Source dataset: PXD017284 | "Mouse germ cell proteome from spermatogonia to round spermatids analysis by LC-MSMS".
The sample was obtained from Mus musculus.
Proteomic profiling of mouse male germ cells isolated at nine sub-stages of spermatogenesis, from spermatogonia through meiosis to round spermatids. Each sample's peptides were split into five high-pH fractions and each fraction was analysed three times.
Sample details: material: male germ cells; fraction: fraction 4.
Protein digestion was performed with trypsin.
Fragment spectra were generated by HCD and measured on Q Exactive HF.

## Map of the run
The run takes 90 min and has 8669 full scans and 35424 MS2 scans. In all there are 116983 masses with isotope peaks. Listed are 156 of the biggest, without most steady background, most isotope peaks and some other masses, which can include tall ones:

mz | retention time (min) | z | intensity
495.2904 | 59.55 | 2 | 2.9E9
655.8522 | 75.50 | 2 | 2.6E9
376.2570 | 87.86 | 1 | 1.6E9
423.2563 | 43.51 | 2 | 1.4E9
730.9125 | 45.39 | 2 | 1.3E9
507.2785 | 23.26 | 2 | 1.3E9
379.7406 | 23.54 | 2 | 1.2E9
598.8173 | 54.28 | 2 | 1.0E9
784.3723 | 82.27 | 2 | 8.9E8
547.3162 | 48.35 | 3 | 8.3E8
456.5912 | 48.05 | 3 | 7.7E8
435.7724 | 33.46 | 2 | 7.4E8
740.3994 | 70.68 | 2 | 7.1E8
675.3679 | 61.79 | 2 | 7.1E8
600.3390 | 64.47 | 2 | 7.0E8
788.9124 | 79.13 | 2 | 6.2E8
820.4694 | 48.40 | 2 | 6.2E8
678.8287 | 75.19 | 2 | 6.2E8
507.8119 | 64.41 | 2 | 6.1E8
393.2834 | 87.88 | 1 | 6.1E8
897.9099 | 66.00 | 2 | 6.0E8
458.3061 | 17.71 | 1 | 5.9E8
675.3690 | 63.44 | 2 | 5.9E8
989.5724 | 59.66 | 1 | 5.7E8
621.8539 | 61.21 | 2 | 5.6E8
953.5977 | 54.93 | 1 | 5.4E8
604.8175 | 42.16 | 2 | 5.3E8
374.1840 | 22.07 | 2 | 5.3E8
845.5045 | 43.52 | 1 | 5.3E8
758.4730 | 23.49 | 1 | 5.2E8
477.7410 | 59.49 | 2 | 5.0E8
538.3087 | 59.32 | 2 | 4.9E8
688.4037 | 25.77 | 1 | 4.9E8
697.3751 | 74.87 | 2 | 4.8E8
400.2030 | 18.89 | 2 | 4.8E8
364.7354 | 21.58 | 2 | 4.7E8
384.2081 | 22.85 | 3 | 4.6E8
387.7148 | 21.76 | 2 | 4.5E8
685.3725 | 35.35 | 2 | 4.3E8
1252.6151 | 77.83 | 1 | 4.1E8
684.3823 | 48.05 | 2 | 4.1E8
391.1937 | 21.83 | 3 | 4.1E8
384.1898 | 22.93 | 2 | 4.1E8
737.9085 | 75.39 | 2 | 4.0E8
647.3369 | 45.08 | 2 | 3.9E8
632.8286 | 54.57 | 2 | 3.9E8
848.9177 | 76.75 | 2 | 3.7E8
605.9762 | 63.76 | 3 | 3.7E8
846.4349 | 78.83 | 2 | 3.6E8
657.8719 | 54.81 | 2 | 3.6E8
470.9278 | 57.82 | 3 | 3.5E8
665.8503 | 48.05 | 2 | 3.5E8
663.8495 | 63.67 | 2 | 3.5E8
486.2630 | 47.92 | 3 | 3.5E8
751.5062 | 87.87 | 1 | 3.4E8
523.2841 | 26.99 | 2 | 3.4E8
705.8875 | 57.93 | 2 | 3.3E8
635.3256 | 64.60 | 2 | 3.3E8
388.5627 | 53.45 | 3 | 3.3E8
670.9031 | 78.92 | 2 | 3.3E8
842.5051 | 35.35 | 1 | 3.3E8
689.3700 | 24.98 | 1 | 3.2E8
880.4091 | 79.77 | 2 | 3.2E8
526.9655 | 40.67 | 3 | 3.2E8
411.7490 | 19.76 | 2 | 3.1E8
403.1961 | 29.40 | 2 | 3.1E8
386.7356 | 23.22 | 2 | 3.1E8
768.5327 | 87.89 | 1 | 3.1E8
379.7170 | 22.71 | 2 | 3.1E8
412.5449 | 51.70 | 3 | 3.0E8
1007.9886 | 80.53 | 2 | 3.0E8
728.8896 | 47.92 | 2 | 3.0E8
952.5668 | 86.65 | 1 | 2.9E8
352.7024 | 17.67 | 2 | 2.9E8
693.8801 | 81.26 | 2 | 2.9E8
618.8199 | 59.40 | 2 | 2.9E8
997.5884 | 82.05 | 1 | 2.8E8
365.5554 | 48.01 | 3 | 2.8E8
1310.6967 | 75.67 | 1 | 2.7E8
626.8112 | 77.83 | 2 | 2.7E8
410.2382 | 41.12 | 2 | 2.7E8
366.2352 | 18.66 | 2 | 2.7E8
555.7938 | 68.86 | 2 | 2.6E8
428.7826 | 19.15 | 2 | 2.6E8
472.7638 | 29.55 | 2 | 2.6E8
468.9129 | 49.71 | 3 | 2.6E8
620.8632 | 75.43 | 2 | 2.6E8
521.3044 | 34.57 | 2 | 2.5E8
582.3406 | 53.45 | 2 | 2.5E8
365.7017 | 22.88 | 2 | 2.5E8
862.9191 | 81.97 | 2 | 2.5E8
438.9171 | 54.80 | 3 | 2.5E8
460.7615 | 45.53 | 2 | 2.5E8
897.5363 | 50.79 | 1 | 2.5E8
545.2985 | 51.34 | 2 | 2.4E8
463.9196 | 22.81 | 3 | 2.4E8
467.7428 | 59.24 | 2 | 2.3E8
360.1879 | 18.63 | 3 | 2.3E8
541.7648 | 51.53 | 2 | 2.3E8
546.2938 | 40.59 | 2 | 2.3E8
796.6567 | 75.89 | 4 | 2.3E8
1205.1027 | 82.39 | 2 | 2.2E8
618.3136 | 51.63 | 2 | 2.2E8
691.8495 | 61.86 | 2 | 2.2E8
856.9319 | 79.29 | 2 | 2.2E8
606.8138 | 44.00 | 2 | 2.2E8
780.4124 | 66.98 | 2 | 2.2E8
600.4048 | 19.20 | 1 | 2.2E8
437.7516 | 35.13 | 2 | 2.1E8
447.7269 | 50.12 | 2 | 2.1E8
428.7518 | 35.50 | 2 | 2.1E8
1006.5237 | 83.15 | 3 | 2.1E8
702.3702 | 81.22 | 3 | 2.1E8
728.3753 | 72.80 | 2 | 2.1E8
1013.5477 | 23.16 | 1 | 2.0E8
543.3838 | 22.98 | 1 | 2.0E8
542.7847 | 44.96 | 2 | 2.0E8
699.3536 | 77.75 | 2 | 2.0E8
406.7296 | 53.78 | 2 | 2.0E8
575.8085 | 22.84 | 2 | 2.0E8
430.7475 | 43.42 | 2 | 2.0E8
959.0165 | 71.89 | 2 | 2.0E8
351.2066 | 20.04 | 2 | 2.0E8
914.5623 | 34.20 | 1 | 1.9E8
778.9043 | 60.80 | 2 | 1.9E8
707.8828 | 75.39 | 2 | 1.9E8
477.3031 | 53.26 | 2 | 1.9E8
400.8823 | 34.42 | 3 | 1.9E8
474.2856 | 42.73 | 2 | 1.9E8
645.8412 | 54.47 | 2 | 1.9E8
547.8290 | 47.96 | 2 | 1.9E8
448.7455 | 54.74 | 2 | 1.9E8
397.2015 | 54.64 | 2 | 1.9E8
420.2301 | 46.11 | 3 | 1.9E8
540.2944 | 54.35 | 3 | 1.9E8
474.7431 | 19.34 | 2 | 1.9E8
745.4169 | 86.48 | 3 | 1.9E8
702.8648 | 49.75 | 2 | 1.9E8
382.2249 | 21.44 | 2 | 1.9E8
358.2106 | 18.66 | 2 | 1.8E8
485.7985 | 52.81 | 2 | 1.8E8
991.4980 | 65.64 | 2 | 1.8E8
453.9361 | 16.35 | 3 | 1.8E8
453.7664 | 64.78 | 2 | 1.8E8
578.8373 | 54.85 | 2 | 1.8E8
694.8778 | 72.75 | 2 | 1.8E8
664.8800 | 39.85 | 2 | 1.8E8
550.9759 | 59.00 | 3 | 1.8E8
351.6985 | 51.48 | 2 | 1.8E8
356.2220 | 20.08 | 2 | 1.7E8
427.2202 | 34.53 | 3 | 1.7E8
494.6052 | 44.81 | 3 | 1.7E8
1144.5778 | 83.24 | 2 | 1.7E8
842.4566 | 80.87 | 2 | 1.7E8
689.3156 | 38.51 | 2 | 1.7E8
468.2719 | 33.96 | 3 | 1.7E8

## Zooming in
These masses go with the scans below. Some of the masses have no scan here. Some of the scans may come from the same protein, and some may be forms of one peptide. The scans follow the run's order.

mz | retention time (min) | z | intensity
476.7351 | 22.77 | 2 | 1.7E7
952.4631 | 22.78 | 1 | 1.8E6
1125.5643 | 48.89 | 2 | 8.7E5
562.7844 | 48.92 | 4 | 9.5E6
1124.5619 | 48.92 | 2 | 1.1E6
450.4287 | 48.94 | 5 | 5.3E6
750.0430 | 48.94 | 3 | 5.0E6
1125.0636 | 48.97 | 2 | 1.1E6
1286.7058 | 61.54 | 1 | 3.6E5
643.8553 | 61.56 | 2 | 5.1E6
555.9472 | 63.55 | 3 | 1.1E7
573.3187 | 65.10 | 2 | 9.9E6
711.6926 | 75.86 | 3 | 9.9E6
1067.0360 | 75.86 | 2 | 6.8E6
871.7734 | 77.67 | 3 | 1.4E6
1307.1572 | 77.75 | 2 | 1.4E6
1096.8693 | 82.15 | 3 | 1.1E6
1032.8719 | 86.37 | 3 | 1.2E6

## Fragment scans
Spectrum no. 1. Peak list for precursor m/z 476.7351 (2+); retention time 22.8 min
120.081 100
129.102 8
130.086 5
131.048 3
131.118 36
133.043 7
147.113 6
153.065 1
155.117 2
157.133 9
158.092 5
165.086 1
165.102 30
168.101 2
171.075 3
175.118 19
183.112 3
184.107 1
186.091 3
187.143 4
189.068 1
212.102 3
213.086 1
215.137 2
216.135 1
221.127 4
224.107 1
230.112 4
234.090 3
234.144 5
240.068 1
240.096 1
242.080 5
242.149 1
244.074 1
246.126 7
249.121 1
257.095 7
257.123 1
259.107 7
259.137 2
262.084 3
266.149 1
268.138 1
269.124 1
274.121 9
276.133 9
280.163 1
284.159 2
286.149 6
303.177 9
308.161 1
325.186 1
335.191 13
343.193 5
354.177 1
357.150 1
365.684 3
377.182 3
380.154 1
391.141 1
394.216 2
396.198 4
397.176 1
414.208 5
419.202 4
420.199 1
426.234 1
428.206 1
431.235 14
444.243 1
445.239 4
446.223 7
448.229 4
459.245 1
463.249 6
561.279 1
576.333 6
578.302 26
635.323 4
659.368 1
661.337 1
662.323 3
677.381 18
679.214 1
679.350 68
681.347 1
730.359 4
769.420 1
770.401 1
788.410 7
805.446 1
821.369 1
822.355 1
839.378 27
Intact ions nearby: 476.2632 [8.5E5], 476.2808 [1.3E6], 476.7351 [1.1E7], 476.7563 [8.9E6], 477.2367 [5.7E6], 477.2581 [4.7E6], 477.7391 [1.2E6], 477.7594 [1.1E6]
Peptide call: LC(+57.02)TFQQR (confident, 99%)
Peak assignments: 120.081: immonium F, 679.350: y5, 839.378: y6, 578.302: y4, 175.118: y1, 431.235: y3, 303.177: y2, 274.121: b2, 246.126: a2, 133.043: immonium C(cam), 286.149: y2-NH3, 414.208: y3-NH3, 158.092: y1-NH3, 221.127: internal-TF-CO, 662.323: y5-NH3, 234.090: internal-C(+57.02)T-CO, 262.084: internal-C(+57.02)T, 821.369: y6-H2O, 661.337: y5-H2O, 822.355: y6-NH3, 257.123: internal-QQ, 561.279: y4-NH3, 249.121: internal-TF, 244.074: internal-C(+57.02)T-H2O
Further peaks fit a co-eluting peptide: FQTLQTSK, 2+, precursor 476.76. Ions: 147.113: y1, 234.144: y2, 276.133: b2, 335.191: y3, 377.182: b3, 463.249: y4, 576.333: y5, 677.381: y6

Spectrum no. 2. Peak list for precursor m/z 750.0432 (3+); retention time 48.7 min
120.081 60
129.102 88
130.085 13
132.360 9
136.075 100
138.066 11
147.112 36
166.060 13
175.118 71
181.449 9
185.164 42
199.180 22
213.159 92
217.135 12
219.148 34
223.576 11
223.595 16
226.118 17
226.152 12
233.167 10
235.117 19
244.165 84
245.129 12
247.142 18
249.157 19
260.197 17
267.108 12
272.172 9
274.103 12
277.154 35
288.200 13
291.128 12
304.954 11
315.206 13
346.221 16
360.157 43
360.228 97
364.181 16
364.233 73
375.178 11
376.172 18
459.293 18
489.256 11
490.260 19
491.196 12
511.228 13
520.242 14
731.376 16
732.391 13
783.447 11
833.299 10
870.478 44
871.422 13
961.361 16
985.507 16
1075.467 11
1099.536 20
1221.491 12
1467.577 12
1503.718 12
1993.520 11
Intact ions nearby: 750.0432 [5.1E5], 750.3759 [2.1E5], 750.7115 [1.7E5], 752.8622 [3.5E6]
Peptide call: LLHPFHEQFNDSSGTHILR (probable, 90%)
Peak assignments: 364.233: b3, 175.118: y1, 120.081: immonium F, 870.478: y8, 199.180: a2, 1099.536: y10, 985.507: y9, 346.221: b3-H2O, 288.200: y2, 511.228: internal-PFHE, 1503.718: y13, 783.447: y7

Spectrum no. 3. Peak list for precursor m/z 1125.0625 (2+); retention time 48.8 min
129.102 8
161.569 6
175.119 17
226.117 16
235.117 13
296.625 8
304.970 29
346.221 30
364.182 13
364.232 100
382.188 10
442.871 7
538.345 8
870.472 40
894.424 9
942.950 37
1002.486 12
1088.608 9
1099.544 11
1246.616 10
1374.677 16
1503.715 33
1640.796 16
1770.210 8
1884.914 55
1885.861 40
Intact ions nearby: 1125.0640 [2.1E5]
Peptide call: LLHPFHEQFNDSSGTHILR as its M+1 isotope (confident, 99%)
Peak assignments: 364.232: b3, 1884.914: y16, 870.472: y8, 942.950: y16^2+, 1503.715: y13, 346.221: b3-H2O, 175.119: y1, 1374.677: y12, 235.117: internal-HP, 1002.486: y17-H2O^2+, 1099.544: y10, 382.188: internal-HPF, 1246.616: y11, 894.424: y15^2+, 538.345: y4

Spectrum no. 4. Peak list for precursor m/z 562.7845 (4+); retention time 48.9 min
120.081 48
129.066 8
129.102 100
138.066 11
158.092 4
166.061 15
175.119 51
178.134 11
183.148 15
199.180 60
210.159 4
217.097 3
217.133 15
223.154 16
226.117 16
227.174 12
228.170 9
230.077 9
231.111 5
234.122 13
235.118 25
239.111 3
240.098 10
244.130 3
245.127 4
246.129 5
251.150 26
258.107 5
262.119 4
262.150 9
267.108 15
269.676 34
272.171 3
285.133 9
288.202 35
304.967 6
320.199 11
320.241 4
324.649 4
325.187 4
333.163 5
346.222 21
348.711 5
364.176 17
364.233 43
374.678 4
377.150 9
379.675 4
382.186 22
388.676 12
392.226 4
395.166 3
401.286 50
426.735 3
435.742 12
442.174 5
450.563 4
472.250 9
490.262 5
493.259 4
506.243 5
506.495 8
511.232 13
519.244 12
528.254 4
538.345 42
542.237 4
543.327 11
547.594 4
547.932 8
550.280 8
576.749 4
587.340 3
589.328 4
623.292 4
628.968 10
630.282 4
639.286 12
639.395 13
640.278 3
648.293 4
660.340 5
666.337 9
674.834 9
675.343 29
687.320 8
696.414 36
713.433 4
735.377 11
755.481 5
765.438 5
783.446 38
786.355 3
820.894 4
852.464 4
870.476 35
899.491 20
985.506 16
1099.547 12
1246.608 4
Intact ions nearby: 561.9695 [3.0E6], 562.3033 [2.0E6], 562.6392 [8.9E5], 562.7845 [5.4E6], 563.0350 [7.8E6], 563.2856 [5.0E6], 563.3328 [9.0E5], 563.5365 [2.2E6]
The same neutral mass as scan 2, at another charge and at about the same time. Shared peaks include scan 2's b3, y1, y2, y7, y8, y9 and y10.
Peptide call: LLHPFHEQFNDSSGTHILR (confident, 99%)
Peak assignments: 199.180: a2, 175.119: y1, 401.286: y3, 120.081: immonium F, 364.233: b3, 538.345: y4, 783.446: y7, 696.414: y6, 870.476: y8, 288.202: y2, 269.676: y4^2+, 251.150: internal-LH, 235.118: internal-HP, 382.186: internal-HPF, 346.222: b3-H2O, 223.154: internal-LH-CO, 985.506: y9, 267.108: internal-HE, 217.133: internal-PF-CO, 639.395: y5, 234.122: internal-FN-CO, 511.232: internal-PFHE, 639.286: internal-PFHEQ, 227.174: b2, 435.742: y8^2+, 1099.547: y10, 519.244: internal-HPFH, 320.199: y5^2+, 628.968: y16^3+, 240.098: internal-EQ-H2O, 230.077: internal-ND, 285.133: internal-FH, 506.495: y17^4+ 13C, 550.280: y10^2+, 547.932: y14^3+ 13C, 348.711: y6^2+, 258.107: internal-EQ, 506.243: y17^4+, 765.438: y7-H2O, 392.226: y7^2+, 158.092: y1-NH3, 820.894: y14^2+, 542.237: internal-FHEQ, 493.259: y9^2+, 262.119: internal-FN, 1246.608: y11, 547.594: y14^3+, 245.127: internal-PF, 852.464: y8-H2O, 239.111: internal-TH, 786.355: internal-PFHEQF, 395.166: internal-HEQ, 426.735: y8-H2O^2+

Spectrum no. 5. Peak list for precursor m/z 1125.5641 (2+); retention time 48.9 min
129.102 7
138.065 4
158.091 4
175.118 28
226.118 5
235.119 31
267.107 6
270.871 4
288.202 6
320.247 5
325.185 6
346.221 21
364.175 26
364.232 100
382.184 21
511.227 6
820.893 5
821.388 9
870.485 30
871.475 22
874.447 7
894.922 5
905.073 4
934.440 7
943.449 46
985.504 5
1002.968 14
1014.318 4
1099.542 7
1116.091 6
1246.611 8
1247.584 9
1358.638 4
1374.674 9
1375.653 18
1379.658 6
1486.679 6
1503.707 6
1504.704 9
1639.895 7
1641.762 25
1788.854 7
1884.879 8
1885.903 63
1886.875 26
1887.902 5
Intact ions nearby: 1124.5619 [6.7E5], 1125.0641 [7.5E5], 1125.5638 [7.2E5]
Peptide call: LLHPFHEQ(+0.98)FNDSSGTHILR as its M+1 isotope (probable, 85%)
Peak assignments: 364.232: b3, 1885.903: y16, 943.449: y16^2+, 235.119: internal-HP, 870.485: y8, 175.118: y1, 1641.762: y14, 346.221: b3-H2O, 1375.653: y12, 1002.968: y17-H2O^2+, 1504.704: y13, 821.388: y14^2+, 1247.584: b10-NH3, 1246.611: y11, 934.440: y16-H2O^2+, 1099.542: y10, 874.447: b7, 1788.854: y15, 1379.658: b11, 267.107: internal-HE, 511.227: internal-PFHE, 1486.679: y13-H2O, 288.202: y2, 894.922: y15^2+, 985.504: y9, 1358.638: y12-NH3, 158.091: y1-NH3

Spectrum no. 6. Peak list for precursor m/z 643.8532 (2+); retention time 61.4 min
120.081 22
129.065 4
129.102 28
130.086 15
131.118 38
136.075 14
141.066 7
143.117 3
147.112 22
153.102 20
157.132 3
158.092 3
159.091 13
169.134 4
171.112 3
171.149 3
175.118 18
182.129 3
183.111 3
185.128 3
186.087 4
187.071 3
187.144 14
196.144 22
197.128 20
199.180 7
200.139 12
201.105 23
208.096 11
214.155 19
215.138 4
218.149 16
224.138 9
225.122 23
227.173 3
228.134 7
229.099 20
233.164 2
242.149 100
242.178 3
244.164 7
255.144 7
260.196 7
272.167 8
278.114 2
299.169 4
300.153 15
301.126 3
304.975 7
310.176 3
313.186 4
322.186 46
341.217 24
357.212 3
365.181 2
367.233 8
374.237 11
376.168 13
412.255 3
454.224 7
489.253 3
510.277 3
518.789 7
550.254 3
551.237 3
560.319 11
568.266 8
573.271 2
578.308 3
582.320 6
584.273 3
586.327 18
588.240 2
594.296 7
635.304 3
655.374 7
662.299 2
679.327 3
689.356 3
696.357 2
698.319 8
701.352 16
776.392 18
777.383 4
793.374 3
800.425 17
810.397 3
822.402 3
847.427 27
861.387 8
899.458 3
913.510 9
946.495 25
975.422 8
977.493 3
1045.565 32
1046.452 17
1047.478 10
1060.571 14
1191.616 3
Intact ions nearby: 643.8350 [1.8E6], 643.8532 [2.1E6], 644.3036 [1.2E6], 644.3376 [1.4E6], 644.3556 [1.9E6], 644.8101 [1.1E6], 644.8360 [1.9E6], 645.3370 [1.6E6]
Peptide call: LQVVASEWNLK (confident, 99%)
Peak assignments: 242.149: b2, 1045.565: y9, 129.102: y1-H2O, 847.427: y7, 946.495: y8, 341.217: b3, 225.122: b2-NH3, 147.112: y1, 214.155: a2, 776.392: y6, 130.086: y1-NH3, 159.091: immonium W, 374.237: y3, 560.319: y4, 224.138: b2-H2O, 260.196: y2, 357.212: y3-NH3, 689.356: y5, 578.308: y10-H2O^2+
Further peaks fit a co-eluting peptide: QLANYNFDFR, 2+, precursor 644.31. Ions: 175.118: y1, 313.186: b3, 322.186: y2, 698.319: y5, 861.387: y6, 975.422: y7

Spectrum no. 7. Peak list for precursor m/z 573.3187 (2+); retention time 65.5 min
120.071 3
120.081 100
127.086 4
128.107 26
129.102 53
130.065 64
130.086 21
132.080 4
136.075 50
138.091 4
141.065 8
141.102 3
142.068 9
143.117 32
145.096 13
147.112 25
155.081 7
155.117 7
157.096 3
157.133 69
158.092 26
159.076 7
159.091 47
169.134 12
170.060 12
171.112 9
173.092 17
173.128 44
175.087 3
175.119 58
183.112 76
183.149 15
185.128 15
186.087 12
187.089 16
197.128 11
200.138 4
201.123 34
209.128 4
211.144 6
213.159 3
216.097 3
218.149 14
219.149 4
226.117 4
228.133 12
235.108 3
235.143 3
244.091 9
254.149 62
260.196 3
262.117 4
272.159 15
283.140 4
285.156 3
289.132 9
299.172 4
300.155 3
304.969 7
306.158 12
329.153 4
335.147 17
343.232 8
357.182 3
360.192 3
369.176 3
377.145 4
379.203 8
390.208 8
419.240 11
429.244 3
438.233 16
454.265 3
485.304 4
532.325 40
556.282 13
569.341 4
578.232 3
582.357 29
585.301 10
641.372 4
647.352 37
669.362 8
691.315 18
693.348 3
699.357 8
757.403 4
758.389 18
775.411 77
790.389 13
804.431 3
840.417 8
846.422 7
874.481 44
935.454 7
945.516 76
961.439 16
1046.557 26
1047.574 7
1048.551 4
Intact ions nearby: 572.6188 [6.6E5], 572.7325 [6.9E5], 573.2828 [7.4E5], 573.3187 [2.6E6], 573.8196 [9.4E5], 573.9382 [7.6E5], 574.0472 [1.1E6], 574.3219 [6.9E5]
Peptide call: VTAVQDLLMR (confident, 99%)
Peak assignments: 775.411: y6, 183.112: b2-H2O, 945.516: y8, 254.149: b3-H2O, 175.119: y1, 173.128: a2, 874.481: y7, 532.325: y4, 647.352: y5, 201.123: b2, 158.092: y1-NH3, 1046.557: y9, 758.389: y6-NH3, 272.159: b3, 306.158: y2, 419.240: y3, 289.132: y2-NH3, 379.203: y6-H2O^2+, 299.172: internal-AVQ, 757.403: y6-H2O

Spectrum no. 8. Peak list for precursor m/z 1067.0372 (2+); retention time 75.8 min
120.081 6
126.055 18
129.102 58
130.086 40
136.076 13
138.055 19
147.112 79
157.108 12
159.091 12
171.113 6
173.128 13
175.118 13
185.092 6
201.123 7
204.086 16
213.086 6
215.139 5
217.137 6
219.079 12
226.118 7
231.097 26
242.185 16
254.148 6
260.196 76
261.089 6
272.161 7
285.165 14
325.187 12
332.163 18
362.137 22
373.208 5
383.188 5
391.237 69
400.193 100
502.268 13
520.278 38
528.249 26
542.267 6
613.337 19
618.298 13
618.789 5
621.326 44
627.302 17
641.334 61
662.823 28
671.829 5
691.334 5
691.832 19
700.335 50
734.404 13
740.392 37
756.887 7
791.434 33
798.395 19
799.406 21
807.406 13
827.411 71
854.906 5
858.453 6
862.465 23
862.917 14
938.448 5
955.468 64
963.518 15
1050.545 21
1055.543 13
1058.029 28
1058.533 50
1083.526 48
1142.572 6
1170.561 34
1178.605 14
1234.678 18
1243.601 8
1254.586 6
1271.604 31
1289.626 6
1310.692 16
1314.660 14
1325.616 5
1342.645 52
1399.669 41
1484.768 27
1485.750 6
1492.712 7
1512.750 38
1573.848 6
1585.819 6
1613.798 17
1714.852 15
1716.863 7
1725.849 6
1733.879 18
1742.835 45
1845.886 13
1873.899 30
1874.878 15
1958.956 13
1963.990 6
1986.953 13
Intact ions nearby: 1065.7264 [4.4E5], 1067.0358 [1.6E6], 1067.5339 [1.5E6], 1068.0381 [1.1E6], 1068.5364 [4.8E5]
Peptide call: RQDQLWQQSTAGLTEMLK (confident, 99%)
Peak assignments: 400.193: b3, 147.112: y1, 260.196: y2, 827.411: b6, 391.237: y3, 955.468: b7, 641.334: b5, 129.102: y1-H2O, 1342.645: b11, 1058.533: prec-NH3^2+, 700.335: b12^2+, 1083.526: b8, 1742.835: b15, 621.326: y5, 1399.669: b12, 130.086: y1-NH3, 520.278: y4, 1512.750: b13, 1170.561: b9, 791.434: y7, 1271.604: b10, 1873.899: b16, 1058.029: prec-H2O^2+, 662.823: b11-H2O^2+, 231.097: internal-TE, 528.249: b4, 862.465: y8, 362.137: internal-TEM, 1050.545: y10, 691.832: b12-NH3^2+, 798.395: b14-H2O^2+, 613.337: a5, 1733.879: y15, 1613.798: b14, 627.302: b10-H2O^2+, 242.185: y2-H2O, 1714.852: a15, 963.518: y9, 862.917: b15-H2O^2+, 1178.605: y11, 285.165: b2, 807.406: b14^2+, 502.268: y4-H2O, 1845.886: a16, 1958.956: y17-H2O, 1986.953: b17, 734.404: y6, 159.091: immonium W, 272.161: internal-GLT, 1716.863: y15-NH3, 756.887: b13^2+, 171.113: internal-GL, 1254.586: b10-NH3, 213.086: internal-TE-H2O, 261.089: internal-EM, 1289.626: y12-NH3, 1142.572: a9, 254.148: internal-GLT-H2O, 671.829: b11^2+, 215.139: internal-LT, 938.448: b7-NH3, 691.334: b12-H2O^2+, 1325.616: b11-NH3

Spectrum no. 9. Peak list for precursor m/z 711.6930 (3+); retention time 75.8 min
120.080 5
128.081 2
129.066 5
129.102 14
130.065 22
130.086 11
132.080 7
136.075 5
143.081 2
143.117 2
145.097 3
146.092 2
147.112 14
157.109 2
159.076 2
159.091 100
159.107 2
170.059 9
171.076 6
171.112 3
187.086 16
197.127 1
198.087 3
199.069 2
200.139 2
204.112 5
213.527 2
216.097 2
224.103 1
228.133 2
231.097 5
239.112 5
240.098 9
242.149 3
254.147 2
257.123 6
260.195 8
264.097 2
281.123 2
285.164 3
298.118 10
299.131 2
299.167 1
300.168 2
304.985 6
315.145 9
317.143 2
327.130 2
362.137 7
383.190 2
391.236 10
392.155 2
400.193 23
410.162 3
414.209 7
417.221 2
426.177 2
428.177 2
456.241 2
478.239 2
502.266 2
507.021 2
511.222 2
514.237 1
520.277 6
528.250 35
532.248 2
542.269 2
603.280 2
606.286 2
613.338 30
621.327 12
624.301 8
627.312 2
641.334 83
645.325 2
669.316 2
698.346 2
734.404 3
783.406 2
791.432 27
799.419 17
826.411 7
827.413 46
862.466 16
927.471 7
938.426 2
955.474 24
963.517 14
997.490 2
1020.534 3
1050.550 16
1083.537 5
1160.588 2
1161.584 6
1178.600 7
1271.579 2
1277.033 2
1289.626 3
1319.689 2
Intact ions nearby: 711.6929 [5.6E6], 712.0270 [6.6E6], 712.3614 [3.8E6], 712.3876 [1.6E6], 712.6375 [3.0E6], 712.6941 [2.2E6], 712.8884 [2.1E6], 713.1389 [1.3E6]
Same neutral mass as scan 8, at another charge and at about the same time. Shared peaks include that scan's y4, y5, y6, y7, y8, y9, y10 and y11.
Peptide call: RQDQLWQQSTAGLTEMLK (confident, 99%)
Peak assignments: 159.091: immonium W, 641.334: b5, 827.413: b6, 528.250: b4, 613.338: a5, 791.432: y7, 955.474: b7, 400.193: b3, 799.419: a6, 1050.550: y10, 862.466: y8, 963.517: y9, 129.102: y1-H2O, 147.112: y1, 621.327: y5, 130.086: y1-NH3, 391.236: y3, 315.145: internal-WQ, 260.195: y2, 624.301: b5-NH3, 1178.600: y11, 927.471: a7, 362.137: internal-TEM, 414.209: b6^2+, 520.277: y4, 1161.584: y11-NH3, 257.123: internal-QQ, 129.066: internal-AG, 1083.537: b8, 231.097: internal-TE, 198.087: internal-QS-H2O, 285.164: b2, 242.149: internal-QL, 171.112: internal-GL, 734.404: y6, 1289.626: y12-NH3, 216.097: internal-QS, 300.168: internal-LW, 502.266: y4-H2O, 143.117: internal-GL-CO, 1160.588: y11-H2O, 478.239: b7^2+, 511.222: b4-NH3, 542.269: b8^2+, 645.325: y12-NH3^2+, 317.143: internal-QST

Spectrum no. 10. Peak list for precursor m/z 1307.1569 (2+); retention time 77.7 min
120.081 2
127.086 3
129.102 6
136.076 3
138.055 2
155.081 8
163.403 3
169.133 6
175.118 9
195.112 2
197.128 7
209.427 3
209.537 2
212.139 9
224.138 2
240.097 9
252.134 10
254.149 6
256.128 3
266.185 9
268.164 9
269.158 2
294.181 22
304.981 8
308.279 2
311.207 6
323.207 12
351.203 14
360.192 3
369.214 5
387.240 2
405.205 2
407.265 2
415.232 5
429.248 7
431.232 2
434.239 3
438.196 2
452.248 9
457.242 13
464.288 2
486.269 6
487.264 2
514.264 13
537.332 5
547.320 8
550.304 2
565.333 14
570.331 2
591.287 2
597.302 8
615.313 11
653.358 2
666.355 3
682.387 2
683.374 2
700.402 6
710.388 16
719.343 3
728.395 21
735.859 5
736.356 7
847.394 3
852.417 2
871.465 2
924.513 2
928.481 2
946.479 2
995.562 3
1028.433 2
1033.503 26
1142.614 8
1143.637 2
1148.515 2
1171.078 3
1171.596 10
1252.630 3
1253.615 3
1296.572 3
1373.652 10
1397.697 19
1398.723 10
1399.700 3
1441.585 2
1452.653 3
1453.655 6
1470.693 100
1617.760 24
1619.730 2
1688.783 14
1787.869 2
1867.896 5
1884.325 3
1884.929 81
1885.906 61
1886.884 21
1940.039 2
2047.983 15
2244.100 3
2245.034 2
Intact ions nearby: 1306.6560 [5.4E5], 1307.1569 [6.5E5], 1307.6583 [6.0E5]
Peptide call: LTGPPVYPVAFPPQDSVQQWTER as its M+1 isotope (confident, 99%)
Peak assignments: 1470.693: y12, 1884.929: y16, 1033.503: y8, 1617.760: y13, 294.181: internal-PPV, 728.395: b7, 710.388: b7-H2O, 2047.983: y17, 565.333: b6, 1688.783: y14, 351.203: b4-H2O, 457.242: internal-PPVY, 1373.652: y11, 252.134: internal-GPP, 268.164: internal-PVA, 175.118: y1, 1142.614: b11, 547.320: b6-H2O, 155.081: internal-GP, 736.356: y12^2+ 13C, 197.128: b2-H2O, 700.402: a7, 1453.655: y12-NH3, 254.149: b3-H2O, 369.214: b4, 415.232: internal-PVAF, 1867.896: y16-NH3, 735.859: y12^2+, 719.343: y5, 360.192: internal-PVY, 995.562: b10, 2244.100: y19, 847.394: y6, 256.128: internal-TGP, 1171.078: y20^2+, 136.076: immonium Y, 127.086: internal-GP-CO, 120.081: immonium F, 924.513: b9, 195.112: internal-PP, 438.196: internal-PPQD, 1787.869: y15, 591.287: y4, 1148.515: y9, 405.205: y3, 946.479: y7

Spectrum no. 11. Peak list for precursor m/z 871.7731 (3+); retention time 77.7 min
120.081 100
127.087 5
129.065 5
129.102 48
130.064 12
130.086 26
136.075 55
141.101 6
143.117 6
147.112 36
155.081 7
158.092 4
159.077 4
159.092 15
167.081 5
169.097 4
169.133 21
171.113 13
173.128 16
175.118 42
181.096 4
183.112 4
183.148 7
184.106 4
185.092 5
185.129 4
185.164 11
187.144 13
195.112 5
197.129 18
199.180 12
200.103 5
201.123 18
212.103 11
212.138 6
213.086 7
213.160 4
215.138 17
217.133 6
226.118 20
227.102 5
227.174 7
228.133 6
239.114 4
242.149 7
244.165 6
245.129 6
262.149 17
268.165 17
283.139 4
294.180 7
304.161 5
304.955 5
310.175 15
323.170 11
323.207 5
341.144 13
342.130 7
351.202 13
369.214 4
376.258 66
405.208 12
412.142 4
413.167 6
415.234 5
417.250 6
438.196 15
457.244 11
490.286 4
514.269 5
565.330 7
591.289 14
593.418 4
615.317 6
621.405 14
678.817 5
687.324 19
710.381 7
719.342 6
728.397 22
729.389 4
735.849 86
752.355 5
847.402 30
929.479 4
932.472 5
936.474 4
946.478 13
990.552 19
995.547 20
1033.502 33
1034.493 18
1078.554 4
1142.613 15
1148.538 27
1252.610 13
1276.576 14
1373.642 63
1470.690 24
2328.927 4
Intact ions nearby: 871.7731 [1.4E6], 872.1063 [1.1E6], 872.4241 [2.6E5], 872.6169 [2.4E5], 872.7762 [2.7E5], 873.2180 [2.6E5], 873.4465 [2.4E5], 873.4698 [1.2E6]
Peptide call: LTGPPVYPVAFPPQDSVQQWTER as its M+1 isotope (confident, 99%)
Peak assignments: 120.081: immonium F, 735.849: y12^2+, 1373.642: y11, 136.075: immonium Y, 175.118: y1, 1033.502: y8, 847.402: y6, 1148.538: y9, 1470.690: y12, 728.397: b7, 226.118: internal-PQ, 995.547: b10, 687.324: y11^2+, 197.129: b2-H2O, 215.138: b2, 268.165: internal-PVA, 159.092: immonium W, 438.196: internal-PPQD, 1142.613: b11, 591.289: y4, 1276.576: y10, 341.144: internal-PQD, 187.144: a2, 351.202: b4-H2O, 946.478: y7, 171.113: internal-VA, 405.208: y3, 457.244: internal-PPVY, 323.170: internal-PPQ, 155.081: internal-GP, 710.381: b7-H2O, 565.330: b6, 294.180: internal-PPV, 143.117: internal-VA-CO, 245.129: internal-FP, 719.342: y5, 244.165: a3, 228.133: internal-VQ, 217.133: internal-FP-CO, 415.234: internal-PVAF, 678.817: y11-NH3^2+, 304.161: y2, 127.087: internal-GP-CO, 195.112: internal-PP, 159.077: internal-TG, 158.092: y1-NH3, 369.214: b4

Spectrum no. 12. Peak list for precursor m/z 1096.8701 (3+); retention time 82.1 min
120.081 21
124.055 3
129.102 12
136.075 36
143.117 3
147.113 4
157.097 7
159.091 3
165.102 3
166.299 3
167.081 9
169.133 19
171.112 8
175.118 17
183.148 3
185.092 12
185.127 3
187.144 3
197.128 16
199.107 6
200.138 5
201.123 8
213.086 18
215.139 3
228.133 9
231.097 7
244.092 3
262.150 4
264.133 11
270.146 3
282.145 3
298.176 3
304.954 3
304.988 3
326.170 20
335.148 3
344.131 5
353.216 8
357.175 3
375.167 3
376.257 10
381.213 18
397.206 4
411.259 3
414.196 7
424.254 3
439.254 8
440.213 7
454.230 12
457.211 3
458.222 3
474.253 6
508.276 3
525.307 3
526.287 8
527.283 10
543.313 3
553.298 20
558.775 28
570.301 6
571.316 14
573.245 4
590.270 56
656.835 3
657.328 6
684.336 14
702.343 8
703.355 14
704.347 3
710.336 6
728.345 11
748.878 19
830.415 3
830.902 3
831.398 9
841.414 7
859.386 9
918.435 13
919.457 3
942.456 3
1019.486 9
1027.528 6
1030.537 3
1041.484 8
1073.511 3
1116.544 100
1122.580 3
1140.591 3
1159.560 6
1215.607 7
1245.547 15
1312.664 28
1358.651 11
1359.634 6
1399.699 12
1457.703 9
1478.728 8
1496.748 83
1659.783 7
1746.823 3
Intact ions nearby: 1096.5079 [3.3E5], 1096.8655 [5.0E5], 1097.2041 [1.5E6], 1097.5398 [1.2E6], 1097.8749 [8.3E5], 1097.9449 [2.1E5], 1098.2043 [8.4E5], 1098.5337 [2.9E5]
Peptide call: ETIAGVMPDLLSSDLSYPSPVPTSQLPSAC(+57.02)R (confident, 99%)
Peak assignments: 1116.544: y10, 1496.748: y14, 590.270: y5, 136.075: immonium Y, 558.775: y10^2+, 1312.664: y12, 326.170: b3-H2O, 553.298: b6-H2O, 169.133: internal-PV-CO, 748.878: y14^2+, 381.213: internal-PSPV, 213.086: b2-H2O, 175.118: y1, 197.128: internal-PV, 684.336: b7-H2O, 703.355: y6, 571.316: b6, 918.435: y8, 185.092: internal-PS, 129.102: internal-GV-CO, 454.230: b5-H2O, 1399.699: y13, 264.133: internal-PSP-H2O, 527.283: internal-PTSQL, 228.133: internal-AGV, 1019.486: y9, 167.081: internal-PS-H2O, 171.112: internal-PT-CO, 702.343: b7, 439.254: internal-PDLL, 1478.728: y14-H2O, 526.287: internal-PDLLS, 201.123: internal-LS, 157.097: internal-GV, 414.196: internal-PTSQ, 1215.607: y11, 231.097: b2, 199.107: internal-PT, 573.245: y5-NH3, 397.206: b4-H2O, 215.139: internal-TI, 282.145: internal-PSP, 543.313: a6, 830.415: y15^2+, 187.144: internal-TI-CO, 656.835: y12^2+, 1140.591: b11, 457.211: internal-MPDL, 1746.823: y16, 335.148: y2, 298.176: internal-VPT, 185.127: internal-IA, 1122.580: b11-H2O

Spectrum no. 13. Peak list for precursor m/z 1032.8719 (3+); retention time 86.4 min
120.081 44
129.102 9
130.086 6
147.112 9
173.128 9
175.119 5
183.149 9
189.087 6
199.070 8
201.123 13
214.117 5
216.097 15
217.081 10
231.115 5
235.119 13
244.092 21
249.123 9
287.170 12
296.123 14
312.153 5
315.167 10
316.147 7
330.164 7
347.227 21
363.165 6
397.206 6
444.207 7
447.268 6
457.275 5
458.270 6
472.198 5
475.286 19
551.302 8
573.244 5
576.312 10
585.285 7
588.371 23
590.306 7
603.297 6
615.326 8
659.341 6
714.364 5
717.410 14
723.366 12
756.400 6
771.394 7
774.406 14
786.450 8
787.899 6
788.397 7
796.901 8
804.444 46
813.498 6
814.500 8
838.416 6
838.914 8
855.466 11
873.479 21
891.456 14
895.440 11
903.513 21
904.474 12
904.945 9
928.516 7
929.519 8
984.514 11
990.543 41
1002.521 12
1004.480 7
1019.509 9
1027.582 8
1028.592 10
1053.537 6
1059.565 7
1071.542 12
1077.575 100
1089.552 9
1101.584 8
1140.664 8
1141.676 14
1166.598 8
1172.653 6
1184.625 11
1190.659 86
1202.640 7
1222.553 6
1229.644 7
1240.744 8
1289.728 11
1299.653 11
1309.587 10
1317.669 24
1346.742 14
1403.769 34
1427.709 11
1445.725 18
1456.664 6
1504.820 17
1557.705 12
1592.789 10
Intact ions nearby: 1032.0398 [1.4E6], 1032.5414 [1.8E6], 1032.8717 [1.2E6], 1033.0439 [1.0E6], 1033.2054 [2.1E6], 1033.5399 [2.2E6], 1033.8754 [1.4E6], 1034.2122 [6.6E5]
Peptide call: ESPLPHLVESLDQFTGGVISSVSELQSLK (confident, 99%)
Peak assignments: 1077.575: y10, 1190.659: y11, 804.444: y7, 120.081: immonium F, 990.543: y9, 1403.769: y14, 1317.669: b12, 588.371: y5, 903.513: y8, 873.479: b8, 347.227: y3, 244.092: internal-DQ, 475.286: y4, 1445.725: b13, 1504.820: y15, 216.097: internal-QS, 774.406: b7, 717.410: y6, 1346.742: y13, 296.123: b3-H2O, 201.123: internal-SL, 235.119: internal-PH, 1002.521: b9, 1071.542: b10-H2O, 723.366: b13^2+, 1289.728: y12, 1184.625: b11-H2O, 855.466: b8-H2O, 895.440: b17-H2O^2+, 984.514: b9-H2O, 1427.709: b13-H2O, 1299.653: b12-H2O, 217.081: b2, 1592.789: b14, 315.167: internal-TGGV, 576.312: internal-PHLVE, 249.123: internal-FT, 173.128: internal-SL-CO, 147.112: y1, 129.102: y1-H2O, 1089.552: b10, 838.914: b15-NH3^2+, 796.901: b14^2+, 199.070: b2-H2O, 788.397: b14-H2O^2+ 13C, 316.147: internal-VES, 330.164: internal-ESL, 1059.565: y10-H2O, 1202.640: b11, 444.207: internal-SLDQ, 363.165: internal-FTGG, 787.899: b14-H2O^2+, 756.400: b7-H2O, 659.341: b12^2+, 189.087: a2, 447.268: internal-PHLV, 838.416: b15-H2O^2+, 130.086: y1-NH3, 1172.653: y11-H2O, 457.275: y4-H2O, 214.117: internal-GGV, 714.364: b13-H2O^2+, 312.153: internal-ESL-H2O

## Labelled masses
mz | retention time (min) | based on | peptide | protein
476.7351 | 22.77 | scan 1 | LC(+57.02)TFQQR | Mdn1
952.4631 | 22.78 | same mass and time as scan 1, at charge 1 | LC(+57.02)TFQQR | Mdn1
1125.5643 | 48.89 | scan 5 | LLHPFHEQ(+0.98)FNDSSGTHILR as its M+1 isotope | Mdn1
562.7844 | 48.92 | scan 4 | LLHPFHEQFNDSSGTHILR | Mdn1
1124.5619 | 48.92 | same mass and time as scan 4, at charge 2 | LLHPFHEQFNDSSGTHILR | Mdn1
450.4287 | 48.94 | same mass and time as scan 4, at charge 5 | LLHPFHEQFNDSSGTHILR | Mdn1
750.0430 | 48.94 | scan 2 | LLHPFHEQFNDSSGTHILR | Mdn1
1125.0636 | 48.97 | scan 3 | LLHPFHEQFNDSSGTHILR as its M+1 isotope | Mdn1
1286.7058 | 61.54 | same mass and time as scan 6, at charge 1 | LQVVASEWNLK | Mdn1
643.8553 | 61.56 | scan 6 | LQVVASEWNLK | Mdn1
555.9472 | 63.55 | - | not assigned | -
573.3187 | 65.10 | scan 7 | VTAVQDLLMR | Mdn1
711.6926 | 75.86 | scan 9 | RQDQLWQQSTAGLTEMLK | Mdn1
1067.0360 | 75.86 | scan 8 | RQDQLWQQSTAGLTEMLK | Mdn1
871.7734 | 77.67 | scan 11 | LTGPPVYPVAFPPQDSVQQWTER as its M+1 isotope | Mdn1
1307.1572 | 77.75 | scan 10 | LTGPPVYPVAFPPQDSVQQWTER as its M+1 isotope | Mdn1
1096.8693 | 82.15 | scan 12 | ETIAGVMPDLLSSDLSYPSPVPTSQLPSAC(+57.02)R | Mdn1
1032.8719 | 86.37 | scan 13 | ESPLPHLVESLDQFTGGVISSVSELQSLK | Mdn1

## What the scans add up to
- Scans 1, 2, 3, 4, 5, 6, 7, 8, 9, 10, 11, 12 and 13: 8 peptides of Midasin (Mdn1, A2ANY6). These scans cover residues 2843-2853, 3332-3341, 4065-4093, 4258-4280, 4332-4362, 4365-4382 and 5427-5452 of its 5589 residues.